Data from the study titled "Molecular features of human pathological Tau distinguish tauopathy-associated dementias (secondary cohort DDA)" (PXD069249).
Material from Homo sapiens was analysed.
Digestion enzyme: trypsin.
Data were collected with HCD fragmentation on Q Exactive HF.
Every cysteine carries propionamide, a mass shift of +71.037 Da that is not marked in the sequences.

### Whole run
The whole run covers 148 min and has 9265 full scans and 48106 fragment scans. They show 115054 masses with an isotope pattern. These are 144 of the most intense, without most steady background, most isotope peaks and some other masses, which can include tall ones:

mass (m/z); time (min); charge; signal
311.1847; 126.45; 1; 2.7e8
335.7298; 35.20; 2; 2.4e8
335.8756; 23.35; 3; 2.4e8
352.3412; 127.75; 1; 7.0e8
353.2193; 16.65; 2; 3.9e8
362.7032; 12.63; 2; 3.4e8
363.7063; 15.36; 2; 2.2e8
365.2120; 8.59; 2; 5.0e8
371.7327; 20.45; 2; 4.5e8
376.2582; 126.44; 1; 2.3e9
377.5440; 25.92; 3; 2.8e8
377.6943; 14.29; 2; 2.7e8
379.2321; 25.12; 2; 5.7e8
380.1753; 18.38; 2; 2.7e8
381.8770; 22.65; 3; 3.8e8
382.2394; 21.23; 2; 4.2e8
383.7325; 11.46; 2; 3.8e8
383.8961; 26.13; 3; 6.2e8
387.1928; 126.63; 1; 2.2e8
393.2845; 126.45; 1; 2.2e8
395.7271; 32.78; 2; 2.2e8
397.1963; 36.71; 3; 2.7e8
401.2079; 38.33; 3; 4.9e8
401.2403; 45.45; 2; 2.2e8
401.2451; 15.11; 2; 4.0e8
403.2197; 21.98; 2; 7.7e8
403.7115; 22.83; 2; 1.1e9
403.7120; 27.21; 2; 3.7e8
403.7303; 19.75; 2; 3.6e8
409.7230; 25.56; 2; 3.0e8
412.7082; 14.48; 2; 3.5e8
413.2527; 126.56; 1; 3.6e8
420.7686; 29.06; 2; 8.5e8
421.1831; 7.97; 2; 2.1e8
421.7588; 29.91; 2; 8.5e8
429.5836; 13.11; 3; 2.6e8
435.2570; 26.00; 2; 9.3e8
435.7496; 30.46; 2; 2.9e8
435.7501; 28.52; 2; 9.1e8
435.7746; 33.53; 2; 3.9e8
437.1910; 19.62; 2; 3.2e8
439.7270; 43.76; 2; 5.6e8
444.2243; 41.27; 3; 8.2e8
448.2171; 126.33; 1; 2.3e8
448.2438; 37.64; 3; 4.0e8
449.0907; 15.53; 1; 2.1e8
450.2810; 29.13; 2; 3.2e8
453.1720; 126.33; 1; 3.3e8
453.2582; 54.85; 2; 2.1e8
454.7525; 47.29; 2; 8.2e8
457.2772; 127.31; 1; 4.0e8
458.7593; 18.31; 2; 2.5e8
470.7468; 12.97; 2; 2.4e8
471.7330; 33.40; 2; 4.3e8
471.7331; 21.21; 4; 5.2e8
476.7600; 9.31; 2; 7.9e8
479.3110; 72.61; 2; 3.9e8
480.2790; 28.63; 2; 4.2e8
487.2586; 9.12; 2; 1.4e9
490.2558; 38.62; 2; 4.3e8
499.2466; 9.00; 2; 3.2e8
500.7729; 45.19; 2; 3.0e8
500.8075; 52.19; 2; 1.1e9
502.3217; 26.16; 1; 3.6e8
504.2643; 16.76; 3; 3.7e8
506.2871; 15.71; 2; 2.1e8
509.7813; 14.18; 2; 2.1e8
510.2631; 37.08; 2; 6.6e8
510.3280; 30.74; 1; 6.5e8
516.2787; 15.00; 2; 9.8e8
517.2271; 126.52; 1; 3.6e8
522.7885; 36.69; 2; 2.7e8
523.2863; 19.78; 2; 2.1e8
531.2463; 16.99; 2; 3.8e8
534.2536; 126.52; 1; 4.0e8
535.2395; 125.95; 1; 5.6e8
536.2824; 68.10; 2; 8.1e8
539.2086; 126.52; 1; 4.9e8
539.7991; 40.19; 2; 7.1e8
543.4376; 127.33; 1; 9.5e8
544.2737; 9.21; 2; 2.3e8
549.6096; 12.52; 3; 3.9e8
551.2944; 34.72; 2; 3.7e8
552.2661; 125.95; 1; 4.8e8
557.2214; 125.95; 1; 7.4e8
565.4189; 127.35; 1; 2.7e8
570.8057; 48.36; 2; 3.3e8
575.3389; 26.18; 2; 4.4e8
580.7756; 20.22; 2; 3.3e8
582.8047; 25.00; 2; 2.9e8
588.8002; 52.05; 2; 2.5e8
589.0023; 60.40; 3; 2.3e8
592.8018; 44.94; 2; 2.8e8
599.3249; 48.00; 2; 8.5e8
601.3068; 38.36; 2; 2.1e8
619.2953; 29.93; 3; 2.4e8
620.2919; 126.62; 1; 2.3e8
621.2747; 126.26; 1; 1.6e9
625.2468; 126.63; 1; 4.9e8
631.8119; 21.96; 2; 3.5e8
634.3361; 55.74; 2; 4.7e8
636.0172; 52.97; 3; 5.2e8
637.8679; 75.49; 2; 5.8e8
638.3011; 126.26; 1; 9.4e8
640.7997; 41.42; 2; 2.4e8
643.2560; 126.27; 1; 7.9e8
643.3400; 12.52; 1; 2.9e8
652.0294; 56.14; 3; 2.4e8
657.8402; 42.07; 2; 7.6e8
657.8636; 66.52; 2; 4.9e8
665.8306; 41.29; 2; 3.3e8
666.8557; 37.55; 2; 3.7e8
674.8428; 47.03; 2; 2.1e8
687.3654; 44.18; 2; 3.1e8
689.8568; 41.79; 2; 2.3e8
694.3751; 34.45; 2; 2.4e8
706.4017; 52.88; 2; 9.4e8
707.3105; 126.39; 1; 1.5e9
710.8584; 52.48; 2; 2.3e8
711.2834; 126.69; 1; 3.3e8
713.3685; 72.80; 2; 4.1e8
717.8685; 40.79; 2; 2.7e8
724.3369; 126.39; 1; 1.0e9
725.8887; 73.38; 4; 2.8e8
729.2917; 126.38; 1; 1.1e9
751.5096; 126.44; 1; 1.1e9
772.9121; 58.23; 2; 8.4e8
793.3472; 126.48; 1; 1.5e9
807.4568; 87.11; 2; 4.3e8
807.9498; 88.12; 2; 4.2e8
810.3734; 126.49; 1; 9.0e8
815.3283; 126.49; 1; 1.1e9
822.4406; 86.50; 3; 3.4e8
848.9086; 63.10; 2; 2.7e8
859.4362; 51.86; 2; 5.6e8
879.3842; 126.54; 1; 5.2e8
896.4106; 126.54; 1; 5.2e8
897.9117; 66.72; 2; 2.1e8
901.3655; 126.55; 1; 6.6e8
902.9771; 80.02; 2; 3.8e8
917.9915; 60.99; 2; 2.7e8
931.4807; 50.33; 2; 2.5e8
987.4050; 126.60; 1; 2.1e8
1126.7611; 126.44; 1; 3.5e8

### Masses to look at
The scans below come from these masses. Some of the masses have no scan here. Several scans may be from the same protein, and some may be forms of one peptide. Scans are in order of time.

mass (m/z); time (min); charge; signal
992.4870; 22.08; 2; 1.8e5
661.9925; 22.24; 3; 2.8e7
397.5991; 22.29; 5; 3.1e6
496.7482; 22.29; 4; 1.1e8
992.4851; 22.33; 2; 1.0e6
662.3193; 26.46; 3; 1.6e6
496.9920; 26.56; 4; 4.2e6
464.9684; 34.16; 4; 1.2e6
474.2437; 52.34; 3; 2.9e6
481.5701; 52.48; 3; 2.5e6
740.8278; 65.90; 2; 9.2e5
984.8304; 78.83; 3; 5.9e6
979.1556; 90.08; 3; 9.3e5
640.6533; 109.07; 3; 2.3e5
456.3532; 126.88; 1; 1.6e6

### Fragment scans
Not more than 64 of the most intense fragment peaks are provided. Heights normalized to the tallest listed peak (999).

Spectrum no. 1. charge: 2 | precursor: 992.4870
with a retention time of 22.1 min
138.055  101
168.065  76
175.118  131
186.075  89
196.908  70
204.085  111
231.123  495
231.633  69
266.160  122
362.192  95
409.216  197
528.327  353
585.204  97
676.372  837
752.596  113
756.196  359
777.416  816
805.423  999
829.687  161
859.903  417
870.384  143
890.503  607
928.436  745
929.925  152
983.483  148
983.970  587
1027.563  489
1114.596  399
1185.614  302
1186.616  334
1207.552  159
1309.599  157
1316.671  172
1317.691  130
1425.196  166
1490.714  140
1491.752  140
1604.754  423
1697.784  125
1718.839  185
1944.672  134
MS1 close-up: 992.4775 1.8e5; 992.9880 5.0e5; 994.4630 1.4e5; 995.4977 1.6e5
Ion assignments: 175.12: y1; 409.22: y3; 676.37: y6; 777.42: y7; 890.50: y8; 1027.56: y9; 1114.60: y10; 1316.67: y12; 1490.71: y13; 1604.75: y14; 859.90: y15++; 928.44: y16++; 266.16: b2; 1207.55: b10; 362.19: b3-H2O; 983.48: precursor-H2O++; 983.97: precursor-NH3++
Best hit: KHNNCMASHLTPAVYAR
Match confidence: very strong

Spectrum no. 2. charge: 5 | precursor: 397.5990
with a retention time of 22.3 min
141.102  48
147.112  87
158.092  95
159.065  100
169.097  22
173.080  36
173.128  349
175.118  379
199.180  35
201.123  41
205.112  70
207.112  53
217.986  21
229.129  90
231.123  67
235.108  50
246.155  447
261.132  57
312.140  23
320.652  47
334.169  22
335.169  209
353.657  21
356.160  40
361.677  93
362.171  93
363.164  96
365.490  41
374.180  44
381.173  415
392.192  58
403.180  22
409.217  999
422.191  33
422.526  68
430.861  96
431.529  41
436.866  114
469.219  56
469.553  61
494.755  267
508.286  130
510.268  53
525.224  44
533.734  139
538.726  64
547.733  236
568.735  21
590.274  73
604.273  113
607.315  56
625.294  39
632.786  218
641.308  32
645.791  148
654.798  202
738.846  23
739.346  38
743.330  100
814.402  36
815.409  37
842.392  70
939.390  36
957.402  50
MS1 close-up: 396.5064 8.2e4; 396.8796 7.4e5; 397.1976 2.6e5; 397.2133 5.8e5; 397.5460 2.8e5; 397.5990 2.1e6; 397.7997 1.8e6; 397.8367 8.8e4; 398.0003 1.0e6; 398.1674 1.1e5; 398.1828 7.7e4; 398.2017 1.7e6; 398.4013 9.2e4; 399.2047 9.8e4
Ion assignments: 175.12: y1; 246.16: y2; 409.22: y3; 205.11: y3++; 508.29: y4; 957.40: b8; 547.73: b9++; 365.49: b9+++; 604.27: b10++; 654.80: b11++; 436.87: b11+++; 469.22: b12+++; 738.85: b13++; 158.09: y1-NH3; 229.13: y2-NH3; 392.19: y3-NH3; 939.39: b8-H2O; 538.73: b9-H2O++; 645.79: b11-H2O++; 141.10: internal PA-CO; 169.10: internal PA; 207.11: internal YA-CO; 235.11: internal YA; 469.55: b12+++ isotope; 739.35: b13++ isotope
Best hit: KHNNCMASHLTPAVYAR
Match confidence: very strong

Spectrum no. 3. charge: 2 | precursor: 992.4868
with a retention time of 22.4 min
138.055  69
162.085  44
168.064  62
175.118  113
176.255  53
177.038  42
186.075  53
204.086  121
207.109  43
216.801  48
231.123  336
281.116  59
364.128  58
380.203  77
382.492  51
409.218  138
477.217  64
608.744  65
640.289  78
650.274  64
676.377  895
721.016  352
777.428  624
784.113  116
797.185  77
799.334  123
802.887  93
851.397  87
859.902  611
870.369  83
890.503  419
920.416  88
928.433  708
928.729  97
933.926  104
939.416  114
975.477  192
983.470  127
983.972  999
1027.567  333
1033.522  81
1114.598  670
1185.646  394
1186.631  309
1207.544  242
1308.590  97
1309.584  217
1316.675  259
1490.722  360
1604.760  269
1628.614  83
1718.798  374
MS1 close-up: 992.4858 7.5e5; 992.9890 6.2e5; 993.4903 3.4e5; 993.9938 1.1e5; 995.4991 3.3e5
Same precursor as scan 1 and at about the same time. The peaks in common include scan 1's y8, y9, y10, y12, y13, y14, y15++ and y16++.
Ion assignments: 175.12: y1; 409.22: y3; 676.38: y6; 777.43: y7; 890.50: y8; 1027.57: y9; 1114.60: y10; 1185.65: y11; 1316.68: y12; 1490.72: y13; 1604.76: y14; 802.89: y14++; 1718.80: y15; 859.90: y15++; 928.43: y16++; 380.20: b3; 799.33: b6; 870.37: b7; 1207.54: b10; 1308.59: b11; 851.40: y15-NH3++; 477.22: b4-NH3; 650.27: b5-H2O; 983.47: precursor-H2O++; 983.97: precursor-NH3++
Best hit: KHNNCMASHLTPAVYAR
Match confidence: very strong

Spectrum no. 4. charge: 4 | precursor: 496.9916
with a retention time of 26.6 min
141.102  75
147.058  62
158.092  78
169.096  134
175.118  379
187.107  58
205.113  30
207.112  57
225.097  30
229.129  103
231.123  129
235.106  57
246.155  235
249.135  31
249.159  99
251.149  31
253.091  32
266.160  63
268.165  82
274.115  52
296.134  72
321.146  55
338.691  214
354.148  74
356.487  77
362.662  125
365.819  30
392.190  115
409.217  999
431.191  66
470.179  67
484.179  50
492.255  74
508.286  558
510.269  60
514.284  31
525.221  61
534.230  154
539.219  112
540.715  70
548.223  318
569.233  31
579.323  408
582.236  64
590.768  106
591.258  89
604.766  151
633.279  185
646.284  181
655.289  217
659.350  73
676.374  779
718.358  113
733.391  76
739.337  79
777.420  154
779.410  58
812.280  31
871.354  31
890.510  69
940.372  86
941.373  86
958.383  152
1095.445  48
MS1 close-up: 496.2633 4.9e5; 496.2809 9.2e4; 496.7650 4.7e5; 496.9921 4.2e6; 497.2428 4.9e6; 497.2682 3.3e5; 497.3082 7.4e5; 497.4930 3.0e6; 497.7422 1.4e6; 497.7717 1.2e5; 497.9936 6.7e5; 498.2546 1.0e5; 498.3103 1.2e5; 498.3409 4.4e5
Relative to scan 1, the neutral mass is about 0.98 Da heavier. The peaks in common include that scan's b2, y1, y3, y6, y7 and y8.
Ion assignments: 175.12: y1; 246.16: y2; 409.22: y3; 205.11: y3++; 508.29: y4; 579.32: y5; 676.37: y6; 338.69: y6++; 777.42: y7; 890.51: y8; 514.28: y9++; 266.16: b2; 871.35: b7; 958.38: b8; 1095.45: b9; 548.22: b9++; 365.82: b9+++; 604.77: b10++; 655.29: b11++; 739.34: b13++; 158.09: y1-NH3; 229.13: y2-NH3; 392.19: y3-NH3; 659.35: y6-NH3; 249.14: b2-NH3; 940.37: b8-H2O; 539.22: b9-H2O++; 646.28: b11-H2O++; 141.10: internal PA-CO; 169.10: internal PA; 207.11: internal YA-CO; 225.10: internal SH; 235.11: internal YA; 251.15: internal HL; 268.17: internal PAV; 296.13: internal ASH; 941.37: b8-H2O isotope
Best hit: KHNN[+0.9840]CMASHLTPAVYAR
Match confidence: weak
Other possibilities: KHN[+0.9840]NCMASHLTPAVYAR (weak)
Same sequence; the site is what is uncertain.

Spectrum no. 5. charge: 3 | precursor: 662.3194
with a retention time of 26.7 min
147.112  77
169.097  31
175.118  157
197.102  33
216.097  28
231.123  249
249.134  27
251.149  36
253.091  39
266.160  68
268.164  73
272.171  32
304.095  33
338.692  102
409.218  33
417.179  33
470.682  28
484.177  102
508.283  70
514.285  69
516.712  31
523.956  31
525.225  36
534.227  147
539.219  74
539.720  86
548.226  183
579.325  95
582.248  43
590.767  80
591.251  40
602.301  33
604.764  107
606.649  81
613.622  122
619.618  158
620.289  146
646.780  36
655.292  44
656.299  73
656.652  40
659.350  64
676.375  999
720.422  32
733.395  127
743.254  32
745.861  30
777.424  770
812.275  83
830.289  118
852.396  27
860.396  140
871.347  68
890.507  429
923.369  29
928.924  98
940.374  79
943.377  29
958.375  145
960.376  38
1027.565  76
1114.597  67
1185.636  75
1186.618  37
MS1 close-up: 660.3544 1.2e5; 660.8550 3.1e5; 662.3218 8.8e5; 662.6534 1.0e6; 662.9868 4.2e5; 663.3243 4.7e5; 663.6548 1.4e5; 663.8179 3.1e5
Compared with scan 1, the neutral mass is about 0.98 Da heavier. The peaks in common include scan 1's b2, y1, y3, y6, y7, y8, y9 and y10. Shifted by that mass, divided by the ion's charge: scan 1's y15++ to 860.40, y16++ to 928.92.
Ion assignments: 175.12: y1; 409.22: y3; 508.28: y4; 579.33: y5; 676.38: y6; 338.69: y6++; 777.42: y7; 890.51: y8; 1027.57: y9; 514.29: y9++; 1114.60: y10; 1185.64: y11; 745.86: y13++; 860.40: y15++; 928.92: y16++; 619.62: y16+++; 266.16: b2; 871.35: b7; 958.38: b8; 548.23: b9++; 604.76: b10++; 655.29: b11++; 659.35: y6-NH3; 249.13: b2-NH3; 940.37: b8-H2O; 539.22: b9-H2O++; 539.72: b9-NH3++; 646.78: b11-NH3++; 656.65: precursor-NH3+++; 169.10: internal PA; 251.15: internal HL; 268.16: internal PAV
Best hit: KHNN[+0.9840]CMASHLTPAVYAR
Match confidence: weak
Other possibilities: KHN[+0.9840]NCMASHLTPAVYAR (very weak)
Same sequence; the site is what is uncertain.

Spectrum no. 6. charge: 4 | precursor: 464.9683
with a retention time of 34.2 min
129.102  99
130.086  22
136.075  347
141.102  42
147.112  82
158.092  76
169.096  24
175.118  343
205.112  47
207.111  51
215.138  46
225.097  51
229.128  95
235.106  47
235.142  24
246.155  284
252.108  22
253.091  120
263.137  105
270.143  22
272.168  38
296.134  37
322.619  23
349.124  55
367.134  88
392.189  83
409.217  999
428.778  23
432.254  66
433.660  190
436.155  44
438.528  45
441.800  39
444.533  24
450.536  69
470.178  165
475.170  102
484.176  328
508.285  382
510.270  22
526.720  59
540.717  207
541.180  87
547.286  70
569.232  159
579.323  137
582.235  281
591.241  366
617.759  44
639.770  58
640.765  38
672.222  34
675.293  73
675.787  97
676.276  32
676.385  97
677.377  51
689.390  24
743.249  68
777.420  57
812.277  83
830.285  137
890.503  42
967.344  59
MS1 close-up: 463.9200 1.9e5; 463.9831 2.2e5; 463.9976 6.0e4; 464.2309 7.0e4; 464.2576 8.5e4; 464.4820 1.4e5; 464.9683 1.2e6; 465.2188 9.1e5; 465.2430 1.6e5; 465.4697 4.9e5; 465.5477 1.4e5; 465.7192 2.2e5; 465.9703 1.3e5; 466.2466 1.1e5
Compared with scan 2, this peptide measures about 127.11 Da lighter. Shared peaks include scan 2's y1, y2, y3, y3++ and y4. Shifted by that mass, divided by the ion's charge: that scan's b8 to 830.29 (b7 here), b9++ to 484.18 (b8++ here), b10++ to 540.72 (b9++ here), b11++ to 591.24 (b10++ here).
Ion assignments: 175.12: y1; 246.16: y2; 409.22: y3; 205.11: y3++; 508.29: y4; 579.32: y5; 777.42: y7; 890.50: y8; 253.09: b2; 367.13: b3; 541.18: b4; 672.22: b5; 743.25: b6; 830.29: b7; 967.34: b8; 484.18: b8++; 540.72: b9++; 591.24: b10++; 639.77: b11++; 158.09: y1-NH3; 229.13: y2-NH3; 392.19: y3-NH3; 349.12: b3-H2O; 812.28: b7-H2O; 475.17: b8-H2O++; 582.24: b10-H2O++; 225.10: a2; 141.10: internal PA-CO; 169.10: internal PA; 207.11: internal YA-CO; 215.14: internal LT; 235.11: internal YA; 235.14: internal VY-CO; 263.14: internal VY; 270.14: internal TPA; 296.13: internal ASH; 136.08: immonium Y
Best hit: HN[+0.9840]NCMASHLTPAVYAR
Match confidence: moderate
Other possibilities: HNN[+0.9840]CMASHLTPAVYAR (very weak)
Same sequence; the site is what is uncertain.

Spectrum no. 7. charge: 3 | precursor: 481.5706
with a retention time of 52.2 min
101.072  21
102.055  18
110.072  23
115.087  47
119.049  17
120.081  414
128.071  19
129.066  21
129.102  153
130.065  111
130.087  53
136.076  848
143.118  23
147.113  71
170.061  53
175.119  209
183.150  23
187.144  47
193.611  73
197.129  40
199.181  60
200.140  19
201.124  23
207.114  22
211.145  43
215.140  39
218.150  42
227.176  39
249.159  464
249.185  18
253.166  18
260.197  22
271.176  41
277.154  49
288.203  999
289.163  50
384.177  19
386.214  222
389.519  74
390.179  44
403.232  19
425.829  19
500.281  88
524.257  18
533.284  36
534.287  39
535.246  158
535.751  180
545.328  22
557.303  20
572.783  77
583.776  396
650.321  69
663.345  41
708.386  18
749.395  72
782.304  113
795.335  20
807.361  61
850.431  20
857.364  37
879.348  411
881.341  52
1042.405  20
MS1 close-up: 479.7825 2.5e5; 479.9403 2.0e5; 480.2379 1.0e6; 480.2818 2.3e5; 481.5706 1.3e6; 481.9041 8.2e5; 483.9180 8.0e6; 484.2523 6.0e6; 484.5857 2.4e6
Ion assignments: 175.12: y1; 288.20: y2; 403.23: y3; 500.28: y4; 663.35: y5; 535.25: y9++; 583.78: y10++; 389.52: y10+++; 277.15: b2; 271.18: y2-NH3; 249.16: a2; 136.08: immonium Y; 535.75: y9++ isotope
Best hit: LYPPSAEYPDLR with a sodium ion in place of a proton (+21.982 Da); the site is not settled
Match confidence: strong

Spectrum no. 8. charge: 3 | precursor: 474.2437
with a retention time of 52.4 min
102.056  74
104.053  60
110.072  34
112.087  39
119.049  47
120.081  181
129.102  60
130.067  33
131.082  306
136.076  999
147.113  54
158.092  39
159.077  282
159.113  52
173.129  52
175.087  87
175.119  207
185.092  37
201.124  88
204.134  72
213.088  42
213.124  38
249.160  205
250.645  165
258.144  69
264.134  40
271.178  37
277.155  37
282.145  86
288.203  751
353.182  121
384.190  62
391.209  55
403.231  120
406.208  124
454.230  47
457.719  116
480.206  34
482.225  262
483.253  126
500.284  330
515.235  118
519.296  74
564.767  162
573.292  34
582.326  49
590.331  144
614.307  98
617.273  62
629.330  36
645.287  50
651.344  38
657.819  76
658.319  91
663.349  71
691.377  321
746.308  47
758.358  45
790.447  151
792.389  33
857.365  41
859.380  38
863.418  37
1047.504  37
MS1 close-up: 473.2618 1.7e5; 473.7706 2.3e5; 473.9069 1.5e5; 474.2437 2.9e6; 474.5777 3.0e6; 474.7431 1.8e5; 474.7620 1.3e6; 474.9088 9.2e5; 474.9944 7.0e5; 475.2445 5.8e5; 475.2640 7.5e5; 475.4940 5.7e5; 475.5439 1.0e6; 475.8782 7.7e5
Compared with scan 7, this peptide measures about 21.98 Da lighter. Shared peaks include that scan's b2, y1, y2, y3, y4 and y5.
Ion assignments: 175.12: y1; 288.20: y2; 403.23: y3; 500.28: y4; 250.65: y4++; 663.35: y5; 792.39: y6; 863.42: y7; 1047.50: y9; 277.16: b2; 629.33: b6; 158.09: y1-NH3; 271.18: y2-NH3; 483.25: y4-NH3; 249.16: a2; 131.08: internal SA-CO; 159.08: internal SA; 185.09: internal PS; 213.09: internal PD; 264.13: internal PPS-H2O; 282.15: internal PPS; 353.18: internal PPSA; 482.23: internal PPSAE; 645.29: internal PPSAEY; 102.06: immonium E; 112.09: immonium R-NH3; 136.08: immonium Y
Best hit: LYPPSAEYPDLR
Match confidence: very strong

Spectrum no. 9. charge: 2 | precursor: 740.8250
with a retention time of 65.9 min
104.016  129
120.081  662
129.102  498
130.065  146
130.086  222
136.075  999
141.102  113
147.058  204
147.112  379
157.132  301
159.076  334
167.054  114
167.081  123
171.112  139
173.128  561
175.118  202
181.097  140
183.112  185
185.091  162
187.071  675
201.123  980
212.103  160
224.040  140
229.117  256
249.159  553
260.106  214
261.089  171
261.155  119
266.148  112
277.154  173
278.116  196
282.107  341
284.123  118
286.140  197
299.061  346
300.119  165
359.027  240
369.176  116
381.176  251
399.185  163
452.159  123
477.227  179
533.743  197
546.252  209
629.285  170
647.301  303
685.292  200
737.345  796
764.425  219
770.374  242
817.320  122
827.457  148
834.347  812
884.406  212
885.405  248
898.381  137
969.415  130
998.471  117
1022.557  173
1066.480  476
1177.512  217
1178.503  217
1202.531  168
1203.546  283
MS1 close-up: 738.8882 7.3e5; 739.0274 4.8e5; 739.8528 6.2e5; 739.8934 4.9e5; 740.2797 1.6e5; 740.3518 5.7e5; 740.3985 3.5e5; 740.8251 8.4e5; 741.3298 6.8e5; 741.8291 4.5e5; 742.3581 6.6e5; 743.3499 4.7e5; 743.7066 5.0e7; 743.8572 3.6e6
Ion assignments: 278.12: y2; 452.16: y3; 834.35: y7; 300.12: b3; 399.19: b4; 546.25: b5; 647.30: b6; 1203.55: b11; 260.11: y2-H2O; 261.09: y2-NH3; 817.32: y7-NH3; 282.11: b3-H2O; 381.18: b4-H2O; 629.29: b6-H2O; 185.09: a2; 286.14: internal PST; 685.29: internal PPSTCQ; 120.08: immonium F
Best hit: DPSVFTPPSTCQM
Match confidence: very strong

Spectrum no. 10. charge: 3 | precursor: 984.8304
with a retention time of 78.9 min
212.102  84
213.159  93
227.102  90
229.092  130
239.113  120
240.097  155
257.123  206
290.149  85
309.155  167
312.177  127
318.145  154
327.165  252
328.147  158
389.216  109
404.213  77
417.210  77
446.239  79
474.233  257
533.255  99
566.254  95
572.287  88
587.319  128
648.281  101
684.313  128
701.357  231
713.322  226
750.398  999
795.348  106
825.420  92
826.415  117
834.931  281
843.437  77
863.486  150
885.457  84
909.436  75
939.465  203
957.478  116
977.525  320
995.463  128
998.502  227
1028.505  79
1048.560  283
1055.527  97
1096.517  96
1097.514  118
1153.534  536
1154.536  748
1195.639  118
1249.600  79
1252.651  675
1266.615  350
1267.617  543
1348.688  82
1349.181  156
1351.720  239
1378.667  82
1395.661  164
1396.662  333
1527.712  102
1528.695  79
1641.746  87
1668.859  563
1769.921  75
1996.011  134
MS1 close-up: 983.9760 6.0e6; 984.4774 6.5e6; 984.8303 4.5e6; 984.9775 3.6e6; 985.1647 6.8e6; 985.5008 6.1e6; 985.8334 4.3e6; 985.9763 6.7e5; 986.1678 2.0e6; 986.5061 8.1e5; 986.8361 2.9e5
Ion assignments: 312.18: y2; 750.40: y6; 863.49: y7; 977.53: y8; 1048.56: y9; 1195.64: y10; 1252.65: y11; 1351.72: y12; 1668.86: y15; 834.93: y15++; 1769.92: y16; 885.46: y16++; 1996.01: y18; 998.50: y18++; 1055.53: y19++; 1348.69: y24++; 257.12: b2; 843.44: b7; 957.48: b8; 239.11: b2-H2O; 240.10: b2-NH3; 566.25: b5-NH3; 713.32: b6-NH3; 825.42: b7-H2O; 826.42: b7-NH3; 939.47: b8-H2O; 1266.62: b11-H2O; 212.10: internal NP; 227.10: internal PE; 309.16: internal QPT-H2O; 318.15: internal PGY; 327.17: internal QPT; 328.15: internal PET; 389.22: internal QFI; 417.21: internal PGYV; 446.24: internal FANL; 474.23: internal PTQF; 587.32: internal PTQFI; 701.36: internal PTQFIN; 1267.62: b11-H2O isotope; 1349.18: y24++ isotope
Best hit: QQPTQFINPETPGYVGFANLPNQVHR
Match confidence: very strong

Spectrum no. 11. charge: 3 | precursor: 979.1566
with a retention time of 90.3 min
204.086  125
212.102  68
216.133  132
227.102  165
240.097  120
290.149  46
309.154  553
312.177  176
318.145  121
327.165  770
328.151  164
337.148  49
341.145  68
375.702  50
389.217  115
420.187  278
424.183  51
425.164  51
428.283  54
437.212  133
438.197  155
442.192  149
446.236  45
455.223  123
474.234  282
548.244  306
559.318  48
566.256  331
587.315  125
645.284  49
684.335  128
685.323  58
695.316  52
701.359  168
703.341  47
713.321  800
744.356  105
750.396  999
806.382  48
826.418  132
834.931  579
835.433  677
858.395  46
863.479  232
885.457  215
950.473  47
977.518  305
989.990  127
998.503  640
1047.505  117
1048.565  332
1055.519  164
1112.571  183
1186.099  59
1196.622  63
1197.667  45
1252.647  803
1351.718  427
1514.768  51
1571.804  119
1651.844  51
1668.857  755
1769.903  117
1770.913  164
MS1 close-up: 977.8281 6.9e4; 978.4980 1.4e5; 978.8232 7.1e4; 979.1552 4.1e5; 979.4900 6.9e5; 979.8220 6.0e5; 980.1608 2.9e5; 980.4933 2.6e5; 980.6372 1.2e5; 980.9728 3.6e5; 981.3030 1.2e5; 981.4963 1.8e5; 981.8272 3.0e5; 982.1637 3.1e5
Compared with scan 10, the neutral mass is about 17.02 Da lighter. Recurring here: scan 10's y11, y12, y15, y15++, y16, y16++, y18++ and y19++. Moved by the same mass: that scan's b2 to 240.10.
Ion assignments: 312.18: y2; 750.40: y6; 375.70: y6++; 863.48: y7; 977.52: y8; 1048.57: y9; 1252.65: y11; 1351.72: y12; 1514.77: y13; 1571.80: y14; 1668.86: y15; 834.93: y15++; 1769.90: y16; 885.46: y16++; 998.50: y18++; 1055.52: y19++; 240.10: b2; 337.15: b3; 438.20: b4; 566.26: b5; 713.32: b6; 1651.84: y15-NH3; 989.99: y18-NH3++; 420.19: b4-H2O; 548.24: b5-H2O; 695.32: b6-H2O; 212.10: a2; 309.15: a3; 227.10: internal PE; 318.15: internal PGY; 327.17: internal QPT; 328.15: internal PET; 341.15: internal NPE; 389.22: internal QFI; 442.19: internal NPET; 446.24: internal FANL; 455.22: internal QPTQ; 474.23: internal PTQF; 587.32: internal PTQFI; 645.28: internal PETPGY; 701.36: internal PTQFIN; 835.43: y15++ isotope; 1770.91: y16 isotope
Best hit: [-17.0265]-QQPTQFINPETPGYVGFANLPNQVHR
Match confidence: very strong

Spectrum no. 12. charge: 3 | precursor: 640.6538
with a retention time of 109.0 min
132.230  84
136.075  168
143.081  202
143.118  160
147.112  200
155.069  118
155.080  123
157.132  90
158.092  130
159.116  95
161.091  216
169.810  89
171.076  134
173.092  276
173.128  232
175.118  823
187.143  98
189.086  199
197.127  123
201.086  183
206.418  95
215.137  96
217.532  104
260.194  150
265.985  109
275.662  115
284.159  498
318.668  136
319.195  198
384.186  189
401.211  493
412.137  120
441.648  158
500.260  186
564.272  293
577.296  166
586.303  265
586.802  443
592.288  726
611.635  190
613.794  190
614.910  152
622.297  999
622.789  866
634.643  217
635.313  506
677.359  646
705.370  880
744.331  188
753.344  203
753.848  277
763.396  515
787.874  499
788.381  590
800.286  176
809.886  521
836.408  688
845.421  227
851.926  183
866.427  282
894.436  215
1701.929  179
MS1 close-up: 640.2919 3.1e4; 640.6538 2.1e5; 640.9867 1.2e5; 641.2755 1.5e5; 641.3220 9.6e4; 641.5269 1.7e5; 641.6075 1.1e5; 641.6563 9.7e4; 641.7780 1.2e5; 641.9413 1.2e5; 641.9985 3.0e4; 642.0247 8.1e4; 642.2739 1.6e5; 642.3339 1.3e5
Ion assignments: 175.12: y1; 401.21: y3; 564.27: y4; 677.36: y5; 753.34: y12++; 809.89: y13++; 866.43: y14++; 611.64: y15+++; 189.09: b2; 158.09: y1-NH3; 384.19: y3-NH3; 171.08: b2-H2O; 284.16: b3-H2O; 161.09: a2; 634.64: precursor-H2O+++; 136.08: immonium Y; 753.85: y12++ isotope
Best hit: STLINSLFLTDLYPER + a calcium ion in place of two protons (+37.947 Da) (site open)
Match confidence: weak

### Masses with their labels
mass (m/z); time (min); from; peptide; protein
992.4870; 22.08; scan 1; KHNNCMASHLTPAVYAR; CKMT1A
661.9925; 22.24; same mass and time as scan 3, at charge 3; KHNNCMASHLTPAVYAR; CKMT1A
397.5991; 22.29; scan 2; KHNNCMASHLTPAVYAR; CKMT1A
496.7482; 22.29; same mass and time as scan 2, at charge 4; KHNNCMASHLTPAVYAR; CKMT1A
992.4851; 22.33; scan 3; KHNNCMASHLTPAVYAR; CKMT1A
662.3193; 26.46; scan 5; KHNN[+0.9840]CMASHLTPAVYAR (site uncertain); CKMT1A
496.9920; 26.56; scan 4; KHNN[+0.9840]CMASHLTPAVYAR (site uncertain); CKMT1A
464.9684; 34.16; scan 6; HN[+0.9840]NCMASHLTPAVYAR (site uncertain); CKMT1A
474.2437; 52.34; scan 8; LYPPSAEYPDLR; CKMT1A
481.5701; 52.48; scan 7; LYPPSAEYPDLR with a sodium ion in place of a proton (+21.982 Da); the site is not settled; CKMT1A
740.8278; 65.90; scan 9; DPSVFTPPSTCQM; EPDR1
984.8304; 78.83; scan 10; QQPTQFINPETPGYVGFANLPNQVHR; SEPTIN2
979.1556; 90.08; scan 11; [-17.0265]-QQPTQFINPETPGYVGFANLPNQVHR; SEPTIN2
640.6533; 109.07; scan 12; STLINSLFLTDLYPER plus a calcium ion in place of two protons (+37.947 Da), site not determined (only a guess); SEPTIN2, if the peptide is right
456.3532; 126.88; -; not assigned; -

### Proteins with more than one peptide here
- Scans 1, 2, 3, 4, 5, 6, 7 and 8: 3 peptides of Creatine kinase U-type, mitochondrial (CKMT1A, P12532). These scans cover residues 46-74 of its 417 residues.